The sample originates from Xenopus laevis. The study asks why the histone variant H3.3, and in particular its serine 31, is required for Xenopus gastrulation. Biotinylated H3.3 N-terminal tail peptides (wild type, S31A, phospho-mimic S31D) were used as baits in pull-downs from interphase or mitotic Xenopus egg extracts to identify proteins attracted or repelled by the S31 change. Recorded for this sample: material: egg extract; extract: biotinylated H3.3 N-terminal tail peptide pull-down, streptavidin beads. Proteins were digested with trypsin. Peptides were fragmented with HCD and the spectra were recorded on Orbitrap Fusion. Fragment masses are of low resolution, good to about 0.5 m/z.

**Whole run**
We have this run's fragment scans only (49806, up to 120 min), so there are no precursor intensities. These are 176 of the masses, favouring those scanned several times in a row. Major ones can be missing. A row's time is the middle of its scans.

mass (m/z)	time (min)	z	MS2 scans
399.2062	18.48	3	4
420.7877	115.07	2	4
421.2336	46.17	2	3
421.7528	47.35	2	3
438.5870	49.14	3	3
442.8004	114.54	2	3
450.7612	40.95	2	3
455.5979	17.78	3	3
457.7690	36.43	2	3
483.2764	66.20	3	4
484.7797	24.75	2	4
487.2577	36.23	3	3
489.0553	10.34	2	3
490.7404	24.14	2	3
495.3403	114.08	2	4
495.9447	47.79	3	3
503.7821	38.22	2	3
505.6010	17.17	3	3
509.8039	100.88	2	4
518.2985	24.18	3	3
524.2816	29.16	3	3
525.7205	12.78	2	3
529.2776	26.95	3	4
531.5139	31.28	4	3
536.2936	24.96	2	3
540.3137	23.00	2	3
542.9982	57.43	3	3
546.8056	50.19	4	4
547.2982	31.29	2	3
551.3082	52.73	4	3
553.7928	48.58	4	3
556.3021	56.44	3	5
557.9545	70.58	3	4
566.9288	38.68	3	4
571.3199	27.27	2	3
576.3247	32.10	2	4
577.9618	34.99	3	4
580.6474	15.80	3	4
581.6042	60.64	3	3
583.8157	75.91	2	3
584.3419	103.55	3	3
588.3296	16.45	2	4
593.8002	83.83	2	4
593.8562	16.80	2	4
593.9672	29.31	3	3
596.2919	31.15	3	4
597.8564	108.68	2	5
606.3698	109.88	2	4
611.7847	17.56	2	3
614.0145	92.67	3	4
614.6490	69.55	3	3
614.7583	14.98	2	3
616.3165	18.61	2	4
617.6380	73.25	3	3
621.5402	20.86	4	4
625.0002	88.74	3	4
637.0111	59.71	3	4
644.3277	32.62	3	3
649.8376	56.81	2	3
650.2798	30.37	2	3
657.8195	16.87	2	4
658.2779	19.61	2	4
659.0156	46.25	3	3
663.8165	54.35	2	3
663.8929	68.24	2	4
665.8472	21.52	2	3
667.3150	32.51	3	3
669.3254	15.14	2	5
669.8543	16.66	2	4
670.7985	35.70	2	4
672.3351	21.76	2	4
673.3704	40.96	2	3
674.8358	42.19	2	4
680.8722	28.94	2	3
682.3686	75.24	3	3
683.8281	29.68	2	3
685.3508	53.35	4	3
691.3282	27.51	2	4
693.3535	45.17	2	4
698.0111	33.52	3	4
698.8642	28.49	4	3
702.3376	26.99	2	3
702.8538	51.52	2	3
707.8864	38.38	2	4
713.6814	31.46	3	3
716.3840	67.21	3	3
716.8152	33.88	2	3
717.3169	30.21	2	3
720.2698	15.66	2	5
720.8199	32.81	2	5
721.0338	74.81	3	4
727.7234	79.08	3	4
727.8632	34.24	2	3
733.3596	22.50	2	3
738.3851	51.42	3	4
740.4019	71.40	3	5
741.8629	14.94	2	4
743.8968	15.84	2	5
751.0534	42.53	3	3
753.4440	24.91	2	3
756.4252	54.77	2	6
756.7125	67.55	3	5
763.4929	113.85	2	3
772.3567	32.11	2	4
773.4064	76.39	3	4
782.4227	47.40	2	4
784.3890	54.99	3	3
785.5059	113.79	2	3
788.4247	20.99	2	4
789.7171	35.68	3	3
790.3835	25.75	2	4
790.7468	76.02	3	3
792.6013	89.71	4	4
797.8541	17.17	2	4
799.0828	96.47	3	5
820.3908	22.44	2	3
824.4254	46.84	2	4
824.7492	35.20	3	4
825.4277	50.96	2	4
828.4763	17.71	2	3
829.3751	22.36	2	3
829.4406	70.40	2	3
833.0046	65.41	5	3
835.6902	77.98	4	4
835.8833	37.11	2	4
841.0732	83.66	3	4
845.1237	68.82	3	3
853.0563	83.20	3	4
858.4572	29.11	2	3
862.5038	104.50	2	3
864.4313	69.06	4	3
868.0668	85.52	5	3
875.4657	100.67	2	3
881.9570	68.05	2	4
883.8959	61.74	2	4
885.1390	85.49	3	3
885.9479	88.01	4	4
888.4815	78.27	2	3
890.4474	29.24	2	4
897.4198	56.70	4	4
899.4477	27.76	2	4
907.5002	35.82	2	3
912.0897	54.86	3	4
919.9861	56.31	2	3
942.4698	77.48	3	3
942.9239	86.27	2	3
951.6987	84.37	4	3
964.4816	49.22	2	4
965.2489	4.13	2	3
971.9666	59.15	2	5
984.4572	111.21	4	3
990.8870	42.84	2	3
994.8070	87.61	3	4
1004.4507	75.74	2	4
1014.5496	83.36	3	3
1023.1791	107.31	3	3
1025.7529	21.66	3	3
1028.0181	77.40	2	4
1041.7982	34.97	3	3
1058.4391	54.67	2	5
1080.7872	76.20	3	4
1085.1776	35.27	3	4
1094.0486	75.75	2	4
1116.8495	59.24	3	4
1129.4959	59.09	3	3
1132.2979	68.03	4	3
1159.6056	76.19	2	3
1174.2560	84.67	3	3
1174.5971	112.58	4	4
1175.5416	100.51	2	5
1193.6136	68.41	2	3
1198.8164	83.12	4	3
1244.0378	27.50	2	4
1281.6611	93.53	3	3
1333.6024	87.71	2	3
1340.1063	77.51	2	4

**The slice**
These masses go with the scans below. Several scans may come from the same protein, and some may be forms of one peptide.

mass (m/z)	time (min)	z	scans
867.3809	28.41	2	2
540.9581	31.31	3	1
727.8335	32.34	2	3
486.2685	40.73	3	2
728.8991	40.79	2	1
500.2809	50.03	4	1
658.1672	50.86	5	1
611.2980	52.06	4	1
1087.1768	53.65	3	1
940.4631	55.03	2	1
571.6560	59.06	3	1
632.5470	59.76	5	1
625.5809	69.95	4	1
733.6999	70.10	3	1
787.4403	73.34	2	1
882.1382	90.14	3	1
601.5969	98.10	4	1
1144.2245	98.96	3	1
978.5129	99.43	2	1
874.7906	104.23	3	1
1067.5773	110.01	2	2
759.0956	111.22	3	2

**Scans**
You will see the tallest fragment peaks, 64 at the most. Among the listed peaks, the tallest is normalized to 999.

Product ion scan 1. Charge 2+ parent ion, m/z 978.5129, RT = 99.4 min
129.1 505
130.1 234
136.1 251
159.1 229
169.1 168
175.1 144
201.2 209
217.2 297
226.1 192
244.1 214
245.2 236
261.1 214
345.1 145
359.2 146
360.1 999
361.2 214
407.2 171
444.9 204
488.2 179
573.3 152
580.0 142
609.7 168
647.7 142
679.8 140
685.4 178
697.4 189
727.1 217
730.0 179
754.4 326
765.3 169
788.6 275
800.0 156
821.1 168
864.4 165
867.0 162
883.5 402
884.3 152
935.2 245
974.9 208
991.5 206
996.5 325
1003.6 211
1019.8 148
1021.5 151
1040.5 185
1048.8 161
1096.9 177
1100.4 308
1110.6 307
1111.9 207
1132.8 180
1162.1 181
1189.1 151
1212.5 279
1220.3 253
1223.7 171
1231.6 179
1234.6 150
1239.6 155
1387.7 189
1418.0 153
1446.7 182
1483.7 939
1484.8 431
Peptide: IMDIPYLNLEGPDLQPK
ID confidence: 99%
Assignments: y1-H2O+ = 129.1; imm Y = 136.1; a2+ = 217.2; y2-H2O+ = 226.1; y2+ = 244.1; b2+ = 245.2; b3+ = 360.1; b3+ isotope = 361.2; y6+ = 697.4; y7+ = 754.4; y8+ = 883.5; y9+ = 996.5; y10+ = 1110.6; y11+ = 1223.7; a11+ = 1231.6; y13+ = 1483.7; y13+ isotope = 1484.8

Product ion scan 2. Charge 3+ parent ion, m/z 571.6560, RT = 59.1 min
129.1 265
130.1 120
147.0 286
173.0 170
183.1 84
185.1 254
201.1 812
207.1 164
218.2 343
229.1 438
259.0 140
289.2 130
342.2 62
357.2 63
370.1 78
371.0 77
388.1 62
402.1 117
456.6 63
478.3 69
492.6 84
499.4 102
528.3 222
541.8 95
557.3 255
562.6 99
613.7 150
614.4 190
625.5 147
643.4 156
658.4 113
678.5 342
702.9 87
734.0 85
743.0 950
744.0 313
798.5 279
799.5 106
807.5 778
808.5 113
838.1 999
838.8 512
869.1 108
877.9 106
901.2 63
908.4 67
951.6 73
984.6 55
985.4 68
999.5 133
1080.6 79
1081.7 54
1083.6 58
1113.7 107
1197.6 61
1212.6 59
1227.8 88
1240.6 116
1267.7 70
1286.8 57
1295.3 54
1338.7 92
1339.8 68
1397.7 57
Peptide: VEEEINTLRQVLAAK
ID confidence: 99%
Assignments: y1-H2O+ = 129.1; y1+ = 147.0; a2+ = 201.1; y2+ = 218.2; b2+ = 229.1; y3+ = 289.2; y4+ = 402.1; y10++ = 557.3; y11++ = 614.4; y12++ = 678.5; y13-H2O++ = 734.0; y13++ = 743.0; y14++ = 807.5; y9+ = 999.5; y10+ = 1113.7; b10+ = 1212.6; y12-NH3+ = 1338.7; y12-NH3+ isotope = 1339.8

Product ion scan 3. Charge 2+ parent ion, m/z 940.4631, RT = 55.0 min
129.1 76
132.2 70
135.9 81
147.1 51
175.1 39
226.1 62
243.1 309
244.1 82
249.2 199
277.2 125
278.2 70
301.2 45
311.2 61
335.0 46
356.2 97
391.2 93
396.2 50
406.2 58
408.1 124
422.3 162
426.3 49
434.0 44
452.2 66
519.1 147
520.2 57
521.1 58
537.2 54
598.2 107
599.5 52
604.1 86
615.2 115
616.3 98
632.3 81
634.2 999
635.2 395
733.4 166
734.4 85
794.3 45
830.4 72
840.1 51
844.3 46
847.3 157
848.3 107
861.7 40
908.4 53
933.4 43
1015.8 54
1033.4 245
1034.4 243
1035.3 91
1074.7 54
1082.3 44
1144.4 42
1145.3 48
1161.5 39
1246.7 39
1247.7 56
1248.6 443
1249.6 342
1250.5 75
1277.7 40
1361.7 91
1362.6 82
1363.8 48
Peptide: LYNQISQWNVPDSSTK
ID confidence: 99%
Assignments: y1-H2O+ = 129.1; imm Y = 135.9; y1+ = 147.1; a2+ = 249.2; b2+ = 277.2; y3+ = 335.0; b3+ = 391.2; y4+ = 422.3; b4+ = 519.1; y5+ = 537.2; b5-NH3+ = 615.2; b5+ = 632.3; y6+ = 634.2; y6+ isotope = 635.2; y7+ = 733.4; y7+ isotope = 734.4; b7+ or y8+ = 847.3; y9+ or b8+ = 1033.4; y10-NH3+ = 1144.4; y10+ = 1161.5; b10+ = 1246.7; y11+ = 1248.6; y11+ isotope = 1249.6; y12+ = 1361.7; y12+ isotope = 1362.6

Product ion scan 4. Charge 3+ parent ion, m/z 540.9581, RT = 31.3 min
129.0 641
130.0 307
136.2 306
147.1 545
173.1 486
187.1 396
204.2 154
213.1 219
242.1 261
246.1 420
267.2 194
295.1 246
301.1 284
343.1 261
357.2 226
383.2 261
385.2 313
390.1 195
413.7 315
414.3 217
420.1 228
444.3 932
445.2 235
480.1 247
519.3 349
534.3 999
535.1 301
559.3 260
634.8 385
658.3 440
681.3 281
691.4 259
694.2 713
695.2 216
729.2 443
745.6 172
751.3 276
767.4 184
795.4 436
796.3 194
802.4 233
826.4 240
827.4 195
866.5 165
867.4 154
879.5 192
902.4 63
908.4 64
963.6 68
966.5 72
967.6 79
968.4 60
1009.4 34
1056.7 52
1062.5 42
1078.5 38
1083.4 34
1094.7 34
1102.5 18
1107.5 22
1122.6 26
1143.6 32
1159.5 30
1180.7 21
Peptide: LDRPPDTPAVDPTVK
ID confidence: 99%
Assignments: y1-H2O+ = 129.0; y1+ = 147.1; b4++ = 242.1; y2+ = 246.1; a3+ = 357.2; b3+ = 385.2; y8++ = 413.7; y4+ = 444.3; y4+ isotope = 445.2; y5+ = 559.3; y6+ = 658.3; b6+ = 694.2; b6+ isotope = 695.2; y14-H2O++ = 745.6; b7+ = 795.4; b7+ isotope = 796.3; y8+ = 826.4; b9+ = 963.6; b10+ = 1062.5; y11-NH3+ = 1122.6; b11-H2O+ = 1159.5

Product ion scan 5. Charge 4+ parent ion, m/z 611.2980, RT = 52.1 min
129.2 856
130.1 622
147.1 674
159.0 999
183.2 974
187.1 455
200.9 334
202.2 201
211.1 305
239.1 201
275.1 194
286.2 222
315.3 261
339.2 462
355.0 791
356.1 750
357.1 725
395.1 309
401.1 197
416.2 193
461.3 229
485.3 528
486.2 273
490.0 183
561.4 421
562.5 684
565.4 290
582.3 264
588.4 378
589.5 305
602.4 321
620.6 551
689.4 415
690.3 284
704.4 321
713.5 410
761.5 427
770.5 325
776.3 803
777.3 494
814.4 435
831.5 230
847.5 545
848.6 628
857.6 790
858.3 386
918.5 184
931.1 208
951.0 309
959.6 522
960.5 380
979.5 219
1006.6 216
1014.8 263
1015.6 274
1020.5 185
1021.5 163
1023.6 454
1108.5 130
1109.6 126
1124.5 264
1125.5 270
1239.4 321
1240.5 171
Peptide: VSPIQGFSSNWDYEKNEWKK
ID confidence: 99%
Assignments: y1-H2O+ = 129.2; y1+ = 147.1; imm W = 159.0; b2+ = 187.1; y2+ = 275.1; y3+ = 461.3; b6-NH3+ = 565.4; b6+ = 582.3; b11++ = 602.4; y5+ = 704.4; y10++ = 713.5; y11++ = 770.5; y13++ = 857.6; y14++ = 931.1; y15++ = 959.6; y16++ = 1023.6; y8+ = 1124.5; y9+ = 1239.4; y9+ isotope = 1240.5

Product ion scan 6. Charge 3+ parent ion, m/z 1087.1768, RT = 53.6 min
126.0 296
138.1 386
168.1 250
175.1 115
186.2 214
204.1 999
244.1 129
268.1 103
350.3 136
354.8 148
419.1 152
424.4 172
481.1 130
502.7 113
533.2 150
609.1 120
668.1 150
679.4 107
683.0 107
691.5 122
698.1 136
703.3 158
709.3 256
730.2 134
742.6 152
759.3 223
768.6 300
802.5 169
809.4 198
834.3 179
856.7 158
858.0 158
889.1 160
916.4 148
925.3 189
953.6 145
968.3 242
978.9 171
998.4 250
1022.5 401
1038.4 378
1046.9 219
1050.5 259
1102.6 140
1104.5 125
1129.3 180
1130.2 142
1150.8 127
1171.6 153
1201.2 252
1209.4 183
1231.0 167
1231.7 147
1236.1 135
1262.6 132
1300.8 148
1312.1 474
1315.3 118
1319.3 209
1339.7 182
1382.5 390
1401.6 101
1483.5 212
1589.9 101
Peptide: IRETKEVYEGEVTELTPCETENPMGGYGK
ID confidence: 90%
Assignments: y2-H2O+ = 186.2; y2+ = 204.1; y4+ = 424.4; y5+ = 481.1; b11++ = 668.1; y7+ = 709.3; y14++ = 742.6; b15++ = 889.1; b17-H2O++ = 978.9; b28+++ = 1038.4; b19++ = 1104.5; y13+ = 1382.5; y14+ = 1483.5

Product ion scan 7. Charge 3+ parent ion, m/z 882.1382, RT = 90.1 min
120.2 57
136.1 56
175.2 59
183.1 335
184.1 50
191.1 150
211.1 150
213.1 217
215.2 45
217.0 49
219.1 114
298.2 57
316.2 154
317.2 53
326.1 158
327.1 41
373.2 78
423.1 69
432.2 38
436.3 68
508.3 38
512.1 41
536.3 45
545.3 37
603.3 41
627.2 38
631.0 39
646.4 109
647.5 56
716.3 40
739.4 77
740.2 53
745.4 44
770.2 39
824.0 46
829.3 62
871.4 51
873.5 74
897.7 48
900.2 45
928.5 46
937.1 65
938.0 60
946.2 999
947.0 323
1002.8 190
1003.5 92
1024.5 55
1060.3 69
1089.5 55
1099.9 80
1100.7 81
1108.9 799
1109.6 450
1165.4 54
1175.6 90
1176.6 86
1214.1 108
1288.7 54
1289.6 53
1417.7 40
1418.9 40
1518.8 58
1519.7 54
Peptide: AFPLPDIPFQTELSSQQVTLKER
ID confidence: 99%
Assignments: imm F = 120.2; y1+ = 175.2; a2+ = 191.1; b2+ = 219.1; b3-H2O+ = 298.2; b3+ = 316.2; y6++ = 373.2; y3+ = 432.2; b5-H2O+ = 508.3; y4+ = 545.3; y5+ = 646.4; y5+ isotope = 647.5; y6+ = 745.4; y14++ = 824.0; y7+ = 873.5; y15++ = 897.7; y16-H2O++ = 937.1; y16++ = 946.2; y17++ = 1002.8; y19-H2O++ or y19-NH3++ = 1099.9; y19++ = 1108.9; b10-NH3+ = 1109.6; y20++ = 1165.4; y10+ = 1175.6; y21++ = 1214.1; y11+ = 1288.7; y11+ isotope = 1289.6; y12+ = 1417.7; y12+ isotope = 1418.9; y13+ = 1518.8; y13+ isotope = 1519.7

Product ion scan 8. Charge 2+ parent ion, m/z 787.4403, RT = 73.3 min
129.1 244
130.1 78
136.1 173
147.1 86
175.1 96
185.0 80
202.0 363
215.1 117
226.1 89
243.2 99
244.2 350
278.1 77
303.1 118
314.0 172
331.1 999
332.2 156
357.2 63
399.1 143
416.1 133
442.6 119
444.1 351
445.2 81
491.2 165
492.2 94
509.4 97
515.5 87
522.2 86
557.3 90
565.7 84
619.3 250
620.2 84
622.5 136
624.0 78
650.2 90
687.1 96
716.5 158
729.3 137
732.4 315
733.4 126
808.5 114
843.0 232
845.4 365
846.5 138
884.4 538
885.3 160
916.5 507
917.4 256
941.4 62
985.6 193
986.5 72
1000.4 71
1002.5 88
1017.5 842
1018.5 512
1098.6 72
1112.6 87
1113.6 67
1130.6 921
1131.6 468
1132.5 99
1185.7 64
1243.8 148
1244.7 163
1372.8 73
Peptide: SNEILTAIIQGMRK
ID confidence: 99%
Assignments: y1-H2O+ = 129.1; y1+ = 147.1; b2-NH3+ = 185.0; b2+ = 202.0; y2+ = 303.1; b3-NH3+ = 314.0; b3+ = 331.1; a4+ or y3-H2O+ = 416.1; b4+ = 444.1; b4+ isotope = 445.2; y4+ = 491.2; y9++ = 509.4; b5+ = 557.3; y10++ = 565.7; y5+ = 619.3; y5+ isotope = 620.2; y11++ = 622.5; y12++ = 687.1; b7+ = 729.3; y6+ = 732.4; y6+ isotope = 733.4; y7+ = 845.4; y7+ isotope = 846.5; y8+ = 916.5; y8+ isotope = 917.4; y9-NH3+ = 1000.4; y9+ = 1017.5; y9+ isotope = 1018.5; y10-H2O+ or a11+ = 1112.6; y10+ = 1130.6; y10+ isotope = 1131.6; y11+ = 1243.8; y12+ = 1372.8

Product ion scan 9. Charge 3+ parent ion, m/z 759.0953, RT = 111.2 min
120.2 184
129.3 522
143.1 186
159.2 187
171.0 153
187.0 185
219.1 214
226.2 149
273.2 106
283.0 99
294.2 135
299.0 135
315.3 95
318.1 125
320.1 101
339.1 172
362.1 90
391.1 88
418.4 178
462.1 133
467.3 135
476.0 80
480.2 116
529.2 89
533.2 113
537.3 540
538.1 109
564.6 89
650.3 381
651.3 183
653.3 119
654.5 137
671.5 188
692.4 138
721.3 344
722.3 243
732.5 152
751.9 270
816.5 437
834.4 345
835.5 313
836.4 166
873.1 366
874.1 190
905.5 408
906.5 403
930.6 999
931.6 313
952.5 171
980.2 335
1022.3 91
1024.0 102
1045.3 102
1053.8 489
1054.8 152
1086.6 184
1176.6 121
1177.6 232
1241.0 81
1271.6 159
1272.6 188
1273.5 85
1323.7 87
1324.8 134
Peptide: SVKPQILSVFGDVALAIGGEFK
ID confidence: 99%
Assignments: imm F = 120.2; b2+ = 187.0; y2+ = 294.2; b3+ = 315.3; y4+ = 480.2; y5+ = 537.3; y5+ isotope = 538.1; y6+ = 650.3; y6+ isotope = 651.3; b6+ or y13-H2O++ = 653.3; y7+ = 721.3; y8+ = 834.4; y9+ = 905.5; b9+ = 952.5; y20++ = 1045.3; y12+ = 1176.6; b12+ = 1271.6; y13+ = 1323.7

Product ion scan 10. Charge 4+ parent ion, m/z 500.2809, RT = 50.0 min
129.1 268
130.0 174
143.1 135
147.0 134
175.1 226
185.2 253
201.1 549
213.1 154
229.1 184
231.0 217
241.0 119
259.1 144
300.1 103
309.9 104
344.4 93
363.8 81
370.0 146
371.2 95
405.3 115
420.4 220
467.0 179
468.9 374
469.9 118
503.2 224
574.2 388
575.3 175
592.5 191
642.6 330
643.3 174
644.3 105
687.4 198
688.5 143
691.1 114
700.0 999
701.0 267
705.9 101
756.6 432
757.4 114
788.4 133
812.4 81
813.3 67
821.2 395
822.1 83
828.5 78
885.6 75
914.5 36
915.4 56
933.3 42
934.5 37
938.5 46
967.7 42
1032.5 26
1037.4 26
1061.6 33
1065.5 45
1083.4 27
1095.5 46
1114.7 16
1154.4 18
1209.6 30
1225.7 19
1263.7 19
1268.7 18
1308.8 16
Against scan 2, this peptide measures about 285.15 Da heavier. Shared peaks include that scan's b2+. Shifted by that mass, divided by the ion's charge: scan 2's y2+ to 503.2 (y4+ here), y3+ to 574.2 (y5+ here), y4+ to 687.4 (y6+ here), y10++ to 700.0 (y12++ here), y11++ to 756.6 (y13++ here).
Peptide: VEEEINTLRQVLAAKER
ID confidence: 99%
Assignments: y1+ = 175.1; a2+ = 201.1; b2+ = 229.1; y6++ = 344.4; y12+++ = 467.0; y4+ = 503.2; y5+ = 574.2; y5+ isotope = 575.3; y10++ = 592.5; y11++ = 642.6; y6+ = 687.4; y12-H2O++ = 691.1; y12++ = 700.0; y13++ = 756.6; y14-NH3++ or y14-H2O++ = 812.4; y14++ = 821.2; y15++ = 885.6; y8+ = 914.5

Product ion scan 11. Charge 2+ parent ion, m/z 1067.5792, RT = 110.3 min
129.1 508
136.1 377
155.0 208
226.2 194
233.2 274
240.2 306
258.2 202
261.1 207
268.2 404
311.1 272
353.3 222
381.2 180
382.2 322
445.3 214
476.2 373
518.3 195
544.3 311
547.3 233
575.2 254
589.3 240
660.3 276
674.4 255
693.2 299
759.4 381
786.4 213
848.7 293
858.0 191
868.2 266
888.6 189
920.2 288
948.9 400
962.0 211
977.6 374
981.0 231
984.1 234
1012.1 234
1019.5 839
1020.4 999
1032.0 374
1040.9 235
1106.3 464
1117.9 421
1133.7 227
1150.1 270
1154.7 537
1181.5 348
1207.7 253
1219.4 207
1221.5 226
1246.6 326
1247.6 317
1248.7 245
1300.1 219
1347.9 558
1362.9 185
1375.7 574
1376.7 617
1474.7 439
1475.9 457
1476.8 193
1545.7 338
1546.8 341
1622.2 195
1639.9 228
Peptide: FLEQAAVENLPTFVVELSK
ID confidence: 99%
Assignments: y1-H2O+ = 129.1; a2+ = 233.2; b2+ = 261.1; y4+ = 476.2; b4+ = 518.3; y5+ = 575.2; b5+ = 589.3; b6+ = 660.3; y6+ = 674.4; b7+ = 759.4; b8+ = 888.6; y9+ = 1019.5; y11+ = 1246.6; y11+ isotope = 1247.6; y12+ = 1375.7; y12+ isotope = 1376.7; y13+ = 1474.7; y14+ = 1545.7; y14+ isotope = 1546.8

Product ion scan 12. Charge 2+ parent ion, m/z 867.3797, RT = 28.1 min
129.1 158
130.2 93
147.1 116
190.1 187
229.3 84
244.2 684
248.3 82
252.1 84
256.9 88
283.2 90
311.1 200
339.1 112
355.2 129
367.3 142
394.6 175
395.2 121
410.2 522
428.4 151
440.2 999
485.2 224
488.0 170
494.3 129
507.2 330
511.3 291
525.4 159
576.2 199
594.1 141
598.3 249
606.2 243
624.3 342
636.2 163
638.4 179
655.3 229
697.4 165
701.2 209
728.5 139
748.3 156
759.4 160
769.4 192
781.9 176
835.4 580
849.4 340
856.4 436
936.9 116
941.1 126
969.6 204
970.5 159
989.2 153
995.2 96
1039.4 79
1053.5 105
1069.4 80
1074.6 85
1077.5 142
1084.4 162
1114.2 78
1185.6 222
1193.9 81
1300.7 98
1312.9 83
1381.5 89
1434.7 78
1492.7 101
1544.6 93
Peptide: [Acetyl]-M[Oxidation]EDDTDLPPERETK
ID confidence: 90%
Assignments: y1-H2O+ = 129.1; y1+ = 147.1; b1+ = 190.1; y2+ = 248.3; y6+ = 759.4; y7+ = 856.4; y8+ = 969.6; y8+ isotope = 970.5; y9+ = 1084.4; y10+ = 1185.6; y11+ = 1300.7; y13+ = 1544.6

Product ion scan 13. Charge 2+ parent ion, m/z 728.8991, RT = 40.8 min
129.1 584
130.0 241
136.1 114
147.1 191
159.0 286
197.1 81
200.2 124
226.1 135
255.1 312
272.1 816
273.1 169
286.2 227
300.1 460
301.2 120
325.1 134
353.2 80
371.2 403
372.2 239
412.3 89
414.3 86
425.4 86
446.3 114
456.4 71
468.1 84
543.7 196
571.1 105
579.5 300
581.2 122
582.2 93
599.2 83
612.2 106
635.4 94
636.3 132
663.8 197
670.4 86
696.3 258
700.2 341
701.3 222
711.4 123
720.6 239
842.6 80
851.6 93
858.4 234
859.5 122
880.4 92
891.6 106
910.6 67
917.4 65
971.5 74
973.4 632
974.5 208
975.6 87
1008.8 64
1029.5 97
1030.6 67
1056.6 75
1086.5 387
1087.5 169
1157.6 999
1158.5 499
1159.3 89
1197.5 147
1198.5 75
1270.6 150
Peptide: WLAIDANARGEIK
ID confidence: 99%
Assignments: y1-H2O+ = 129.1; y1+ = 147.1; a2+ = 272.1; b2+ = 300.1; b3-H2O+ = 353.2; b3+ = 371.2; y4+ = 446.3; a4+ = 456.4; y10++ = 543.7; y11++ = 579.5; b5-H2O+ = 581.2; b5+ = 599.2; b6+ = 670.4; y8+ = 858.4; y8+ isotope = 859.5; y9+ = 973.4; y9+ isotope = 974.5; y10+ = 1086.5; y10+ isotope = 1087.5; y11+ = 1157.6; y11+ isotope = 1158.5; b11+ = 1197.5; b11+ isotope = 1198.5; y12+ = 1270.6

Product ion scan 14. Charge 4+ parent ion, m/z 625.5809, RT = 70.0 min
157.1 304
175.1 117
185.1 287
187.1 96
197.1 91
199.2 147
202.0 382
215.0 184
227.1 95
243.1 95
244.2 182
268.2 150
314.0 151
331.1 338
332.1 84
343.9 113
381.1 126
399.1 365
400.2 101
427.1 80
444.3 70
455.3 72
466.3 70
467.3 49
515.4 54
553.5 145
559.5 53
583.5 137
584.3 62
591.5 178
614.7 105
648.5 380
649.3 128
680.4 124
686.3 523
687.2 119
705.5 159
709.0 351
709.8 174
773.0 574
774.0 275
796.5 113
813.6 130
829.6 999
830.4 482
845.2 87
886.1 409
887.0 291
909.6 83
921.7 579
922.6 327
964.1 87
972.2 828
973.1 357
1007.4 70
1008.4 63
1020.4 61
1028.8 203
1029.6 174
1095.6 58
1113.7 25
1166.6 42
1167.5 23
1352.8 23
Compared with scan 8, the neutral mass is about 925.43 Da heavier. Recurring here: scan 8's b2+, b3+ and b4+. Shifted by that mass, divided by the ion's charge: scan 8's y9++ to 972.2 (y17++ here), y10++ to 1028.8 (y18++ here).
Peptide: SNEILTAIIQGMRKEEPSNNVR
ID confidence: 99%
Assignments: y1-H2O+ = 157.1; y1+ = 175.1; b2-NH3+ = 185.1; b2+ = 202.0; b3-NH3+ = 314.0; b3+ = 331.1; y6++ = 343.9; b4-NH3+ = 427.1; b4+ = 444.3; y14+++ = 553.5; y16+++ or y10++ = 614.7; y17+++ = 648.5; y11++ = 680.4; y6+ = 686.3; y6+ isotope = 687.2; b13-H2O++ = 705.5; y12++ = 709.0; y13++ = 773.0; y14++ = 829.6; y15++ = 886.1; y16++ = 921.7; y17++ = 972.2; y18++ = 1028.8; b20++ = 1113.7

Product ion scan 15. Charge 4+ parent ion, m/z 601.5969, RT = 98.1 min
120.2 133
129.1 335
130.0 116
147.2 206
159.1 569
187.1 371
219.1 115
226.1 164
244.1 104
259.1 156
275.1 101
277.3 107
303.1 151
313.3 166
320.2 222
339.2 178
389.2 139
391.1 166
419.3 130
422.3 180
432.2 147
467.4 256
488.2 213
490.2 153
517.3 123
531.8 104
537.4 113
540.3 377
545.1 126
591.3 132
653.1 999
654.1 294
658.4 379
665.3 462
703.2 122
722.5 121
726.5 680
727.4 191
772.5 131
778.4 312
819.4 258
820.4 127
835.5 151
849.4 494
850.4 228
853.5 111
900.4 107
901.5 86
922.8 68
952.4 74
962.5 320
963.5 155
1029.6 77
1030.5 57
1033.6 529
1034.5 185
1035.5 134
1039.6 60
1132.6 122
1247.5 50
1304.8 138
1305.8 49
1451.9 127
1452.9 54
Against scan 9, this peptide measures about 128.09 Da heavier. Recurring here: scan 9's b2+ and b9+. Moved by the same mass: scan 9's y2+ to 422.3 (y3+ here), y5+ to 665.3 (y6+ here), y6+ to 778.4 (y7+ here), y7+ to 849.4 (y8+ here), y8+ to 962.5 (y9+ here).
Peptide: SVKPQILSVFGDVALAIGGEFKK
ID confidence: 99%
Assignments: y1-H2O+ = 129.1; y1+ = 147.2; a2+ = 159.1; b2+ = 187.1; y2+ = 275.1; y3+ = 422.3; y10++ = 517.3; b5+ = 540.3; y5-NH3+ = 591.3; y13++ = 653.1; y6+ = 665.3; y14++ = 726.5; y7+ = 778.4; y16++ = 819.4; b8-H2O+ = 835.5; y8+ = 849.4; y8+ isotope = 850.4; b8+ = 853.5; b9+ = 952.4; y9+ = 962.5; y9+ isotope = 963.5; y10+ = 1033.6; y10+ isotope = 1034.5; y11+ = 1132.6; y12+ = 1247.5; y13+ = 1304.8; y13+ isotope = 1305.8; y14+ = 1451.9; y14+ isotope = 1452.9

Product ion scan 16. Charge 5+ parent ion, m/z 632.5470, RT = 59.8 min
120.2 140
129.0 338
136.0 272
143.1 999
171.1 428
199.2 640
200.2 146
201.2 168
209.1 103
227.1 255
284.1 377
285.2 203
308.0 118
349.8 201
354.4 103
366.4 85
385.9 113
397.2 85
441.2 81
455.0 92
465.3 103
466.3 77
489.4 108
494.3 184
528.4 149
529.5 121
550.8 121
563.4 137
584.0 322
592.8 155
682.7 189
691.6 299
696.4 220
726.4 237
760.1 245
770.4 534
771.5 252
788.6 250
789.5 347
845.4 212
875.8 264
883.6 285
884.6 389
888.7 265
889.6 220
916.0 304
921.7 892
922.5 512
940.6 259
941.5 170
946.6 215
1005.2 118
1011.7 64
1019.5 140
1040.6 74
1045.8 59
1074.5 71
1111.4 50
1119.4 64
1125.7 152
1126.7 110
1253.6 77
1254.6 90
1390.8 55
Peptide: GIIIPERETLFNSLANHQEIINQQRPK
ID confidence: 99%
Assignments: imm F = 120.2; y1-H2O+ = 129.0; a2+ = 143.1; b2+ = 171.1; b4++ = 199.2; y2-NH3+ = 227.1; b3+ = 284.1; y6++ = 385.9; b4+ = 397.2; b8++ = 455.0; b5+ = 494.3; y4+ = 528.4; y9++ = 563.4; y15+++ = 592.8; y6+ = 770.4; y6+ isotope = 771.5; y13++ = 788.6; y14++ = 845.4; y7+ = 883.6; y15++ = 888.7; y23+++ = 921.7; b26+++ = 1005.2; y17++ = 1019.5; y9+ = 1125.7; y9+ isotope = 1126.7; y10+ = 1253.6; y11+ = 1390.8

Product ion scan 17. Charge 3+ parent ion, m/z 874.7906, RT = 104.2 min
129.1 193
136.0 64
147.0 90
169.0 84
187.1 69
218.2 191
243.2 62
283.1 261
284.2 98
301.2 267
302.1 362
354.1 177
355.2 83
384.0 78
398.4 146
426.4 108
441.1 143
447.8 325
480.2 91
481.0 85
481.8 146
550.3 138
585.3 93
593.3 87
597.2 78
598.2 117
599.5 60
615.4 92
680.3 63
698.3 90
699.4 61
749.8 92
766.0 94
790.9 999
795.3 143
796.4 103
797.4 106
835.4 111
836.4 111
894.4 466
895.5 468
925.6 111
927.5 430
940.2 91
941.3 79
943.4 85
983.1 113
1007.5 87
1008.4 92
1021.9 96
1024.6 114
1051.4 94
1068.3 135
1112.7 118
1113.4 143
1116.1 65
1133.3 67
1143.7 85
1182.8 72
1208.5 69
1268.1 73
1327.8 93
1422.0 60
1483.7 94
Peptide: unassigned

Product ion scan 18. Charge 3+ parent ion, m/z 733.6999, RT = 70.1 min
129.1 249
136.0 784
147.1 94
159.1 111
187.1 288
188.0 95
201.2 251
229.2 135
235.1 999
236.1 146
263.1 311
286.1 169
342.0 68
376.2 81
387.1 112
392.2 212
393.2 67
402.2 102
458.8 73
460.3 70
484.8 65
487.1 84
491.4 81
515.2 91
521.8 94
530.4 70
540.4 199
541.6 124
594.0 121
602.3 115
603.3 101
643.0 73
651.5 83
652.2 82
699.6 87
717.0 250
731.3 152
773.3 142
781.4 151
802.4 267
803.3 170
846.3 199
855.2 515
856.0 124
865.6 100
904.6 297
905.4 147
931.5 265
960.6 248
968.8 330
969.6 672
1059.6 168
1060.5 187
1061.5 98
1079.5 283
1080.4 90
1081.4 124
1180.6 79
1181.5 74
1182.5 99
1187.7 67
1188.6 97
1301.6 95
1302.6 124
Peptide: YVEVFEMNQKEAESLLNR
ID confidence: 99%
Assignments: imm Y = 136.0; a2+ = 235.1; b2+ = 263.1; b3+ = 392.2; b3+ isotope = 393.2; y3+ = 402.2; b4+ = 491.4; y9++ = 530.4; y5+ = 602.3; y11++ = 651.5; b11++ = 699.6; y12++ = 717.0; y6+ = 731.3; y13++ = 781.4; y7+ = 802.4; y7+ isotope = 803.3; y14++ = 855.2; y15++ = 904.6; y8+ = 931.5; y16++ = 968.8; y9+ = 1059.6; y10+ = 1187.7; y11+ = 1301.6

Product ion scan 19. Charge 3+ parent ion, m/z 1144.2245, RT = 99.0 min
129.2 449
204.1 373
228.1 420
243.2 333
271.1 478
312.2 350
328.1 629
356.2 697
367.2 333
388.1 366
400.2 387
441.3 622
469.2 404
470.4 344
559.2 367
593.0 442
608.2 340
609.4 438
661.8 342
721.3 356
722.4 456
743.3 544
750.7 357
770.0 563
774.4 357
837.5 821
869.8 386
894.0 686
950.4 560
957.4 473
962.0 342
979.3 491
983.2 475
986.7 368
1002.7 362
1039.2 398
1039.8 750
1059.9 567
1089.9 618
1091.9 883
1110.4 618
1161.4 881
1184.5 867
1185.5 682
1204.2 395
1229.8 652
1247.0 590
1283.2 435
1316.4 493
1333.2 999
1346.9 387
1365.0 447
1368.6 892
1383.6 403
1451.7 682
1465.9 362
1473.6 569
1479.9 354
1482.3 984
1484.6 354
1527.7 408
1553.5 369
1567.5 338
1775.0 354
Peptide: AGGLGINLATADTVVIYDSDWNPHNDIQAFSR
ID confidence: 90%
Assignments: b2+ = 129.2; b5+ = 356.2; b6+ = 469.2; y5+ = 608.2; y6+ = 721.3; y8+ = 950.4; y16++ = 983.2; y17++ = 1039.8; y10+ = 1184.5; y10+ isotope = 1185.5; y21++ = 1247.0; y24++ = 1368.6; y12+ = 1484.6

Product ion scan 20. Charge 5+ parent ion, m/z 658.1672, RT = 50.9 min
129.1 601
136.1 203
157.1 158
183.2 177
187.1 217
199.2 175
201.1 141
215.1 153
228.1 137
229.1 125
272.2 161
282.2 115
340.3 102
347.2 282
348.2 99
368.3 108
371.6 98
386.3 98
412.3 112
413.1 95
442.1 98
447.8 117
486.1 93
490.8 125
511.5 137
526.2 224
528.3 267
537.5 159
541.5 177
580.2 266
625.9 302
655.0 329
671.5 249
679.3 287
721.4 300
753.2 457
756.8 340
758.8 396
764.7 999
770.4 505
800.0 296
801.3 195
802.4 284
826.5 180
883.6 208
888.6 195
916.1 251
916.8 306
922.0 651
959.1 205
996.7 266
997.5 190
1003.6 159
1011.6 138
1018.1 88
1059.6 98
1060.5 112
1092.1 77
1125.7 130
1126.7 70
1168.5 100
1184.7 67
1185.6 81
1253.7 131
Compared with scan 16, this peptide measures about 128.10 Da heavier. The peaks in common include that scan's y4+, y6+, y7+, y9+, y10+, y15++ and y23+++. Shifted by that mass: that scan's b3+ to 412.3 (b4+ here).
Peptide: KGIIIPERETLFNSLANHQEIINQQRPK
ID confidence: 99%
Assignments: y1-H2O+ = 129.1; b3-NH3+ = 282.2; b4+ = 412.3; y4+ = 528.3; b11++ = 625.9; precursor-H2O^5 = 655.0; b19+++ = 721.4; y12++ = 753.2; b13++ = 756.8; b20+++ = 764.7; y6+ = 770.4; b14++ = 800.0; b21+++ = 802.4; y7+ = 883.6; y15++ = 888.6; y23+++ = 922.0; y8+ = 996.7; y9+ = 1125.7; y9+ isotope = 1126.7; y10+ = 1253.7

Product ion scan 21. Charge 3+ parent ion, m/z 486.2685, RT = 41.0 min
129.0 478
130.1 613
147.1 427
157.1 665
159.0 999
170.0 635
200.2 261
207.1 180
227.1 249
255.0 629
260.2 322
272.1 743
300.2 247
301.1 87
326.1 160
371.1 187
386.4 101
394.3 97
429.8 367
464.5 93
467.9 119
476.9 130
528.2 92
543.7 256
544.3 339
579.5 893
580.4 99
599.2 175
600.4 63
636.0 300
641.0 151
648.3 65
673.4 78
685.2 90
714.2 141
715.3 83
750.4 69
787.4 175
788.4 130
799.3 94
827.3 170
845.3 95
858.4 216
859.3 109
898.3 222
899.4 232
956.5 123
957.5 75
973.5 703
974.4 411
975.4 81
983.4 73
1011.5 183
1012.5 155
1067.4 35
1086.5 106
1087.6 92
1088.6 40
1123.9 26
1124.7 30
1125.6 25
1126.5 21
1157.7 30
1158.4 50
Same neutral mass as scan 13, at another charge and at about the same time. Recurring here: that scan's b3+, y1+, y8+, y9+, y10+, y10++, y11+ and y11++.
Peptide: WLAIDANARGEIK
ID confidence: 99%
Assignments: y1-H2O+ = 129.0; y1-NH3+ = 130.1; y1+ = 147.1; imm W = 159.0; y2+ = 260.2; a2+ = 272.1; b2+ = 300.2; b3+ = 371.1; y7++ = 394.3; y8++ = 429.8; y10++ = 543.7; y11++ = 579.5; b5+ or b11++ = 599.2; y12++ = 636.0; y6+ = 673.4; y7+ = 787.4; y8+ = 858.4; y8+ isotope = 859.3; y9-NH3+ = 956.5; y9-NH3+ isotope = 957.5; y9+ = 973.5; y9+ isotope = 974.4; b9+ = 1011.5; y10+ = 1086.5; y10+ isotope = 1087.6; y11+ = 1157.7

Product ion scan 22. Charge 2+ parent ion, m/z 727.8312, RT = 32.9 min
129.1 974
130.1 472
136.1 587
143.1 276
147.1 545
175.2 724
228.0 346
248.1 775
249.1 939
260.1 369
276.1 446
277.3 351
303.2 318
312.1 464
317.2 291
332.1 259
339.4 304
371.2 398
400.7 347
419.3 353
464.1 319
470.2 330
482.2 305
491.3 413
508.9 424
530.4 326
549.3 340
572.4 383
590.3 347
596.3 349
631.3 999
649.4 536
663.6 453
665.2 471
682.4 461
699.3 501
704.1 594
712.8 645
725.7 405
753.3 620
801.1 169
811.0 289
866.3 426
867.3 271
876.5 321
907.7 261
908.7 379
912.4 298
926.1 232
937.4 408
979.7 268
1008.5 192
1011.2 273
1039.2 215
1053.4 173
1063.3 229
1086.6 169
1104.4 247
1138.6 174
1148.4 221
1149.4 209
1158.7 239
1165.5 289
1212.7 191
Peptide: SDGSELLYYDHR
ID confidence: 90%
Assignments: imm Y = 136.1; y1+ = 175.2; b3+ = 260.1; y2+ = 312.1; y4+ = 590.3; y5+ = 753.3; y6+ = 866.3; y6+ isotope = 867.3; y7+ = 979.7

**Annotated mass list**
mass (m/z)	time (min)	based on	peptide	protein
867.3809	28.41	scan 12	[Acetyl]-M[Oxidation]EDDTDLPPERETK	nup214.L
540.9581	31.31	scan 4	LDRPPDTPAVDPTVK	chd4.L
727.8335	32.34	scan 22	SDGSELLYYDHR	Cytochrome c oxidase subunit 4 (A0A974H0J7)
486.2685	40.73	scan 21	WLAIDANARGEIK	a variant or close relative of kpnb1
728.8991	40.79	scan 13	WLAIDANARGEIK	a variant or close relative of kpnb1
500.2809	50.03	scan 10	VEEEINTLRQVLAAKER	Tpd52 like 2b (A0A974H2I4)
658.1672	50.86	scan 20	KGIIIPERETLFNSLANHQEIINQQRPK	nup214.L
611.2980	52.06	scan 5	VSPIQGFSSNWDYEKNEWKK	Cytochrome c oxidase subunit 4 (A0A974H0J7)
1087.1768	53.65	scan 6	IRETKEVYEGEVTELTPCETENPMGGYGK	ruvbl1.L
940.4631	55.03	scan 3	LYNQISQWNVPDSSTK	nup214.L
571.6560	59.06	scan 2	VEEEINTLRQVLAAK	Tpd52 like 2b (A0A974H2I4)
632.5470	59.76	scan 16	GIIIPERETLFNSLANHQEIINQQRPK	nup214.L
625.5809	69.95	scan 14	SNEILTAIIQGMRKEEPSNNVR	kpnb1
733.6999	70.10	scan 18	YVEVFEMNQKEAESLLNR	grsf1.L
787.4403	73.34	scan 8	SNEILTAIIQGMRK	kpnb1
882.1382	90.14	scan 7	AFPLPDIPFQTELSSQQVTLKER	Cytochrome c oxidase subunit 4 (A0A974H0J7)
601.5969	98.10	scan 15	SVKPQILSVFGDVALAIGGEFKK	kpnb1
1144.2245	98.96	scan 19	AGGLGINLATADTVVIYDSDWNPHNDIQAFSR	chd4.L
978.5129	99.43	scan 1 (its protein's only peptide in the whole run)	IMDIPYLNLEGPDLQPK	parn (rests on one peptide)
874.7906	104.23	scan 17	unknown	-
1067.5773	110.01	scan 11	FLEQAAVENLPTFVVELSK	kpnb1
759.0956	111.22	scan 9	SVKPQILSVFGDVALAIGGEFK	kpnb1

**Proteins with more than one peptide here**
- Scans 2 and 10: 2 peptides of Tpd52 like 2b (XELAEV_18043622mg, A0A974H2I4). These scans cover residues 63-79 of its 224 residues.
- Scans 3, 12, 16 and 20: 4 peptides of Nuclear pore complex protein Nup214 (nup214.L, Q9PVZ2). These scans cover residues 1-14, 851-878 and 891-906 of its 2037 residues.
- Scans 4 and 19: 2 peptides of Chromodomain helicase DNA binding protein 4 L homeolog isoform X1 (chd4.L, A0A8J0T5U5). These scans cover residues 688-702 and 1119-1150 of its 1894 residues.
- Scans 5, 7 and 22: 3 peptides of Cytochrome c oxidase subunit 4 (XELAEV_18046381mg, A0A974H0J7). These scans cover residues 36-70 and 155-174 of its 174 residues.
- Scans 8, 9, 11, 13, 14, 15 and 21: 6 peptides of Importin subunit beta (kpnb1, P52297) or of its close relatives.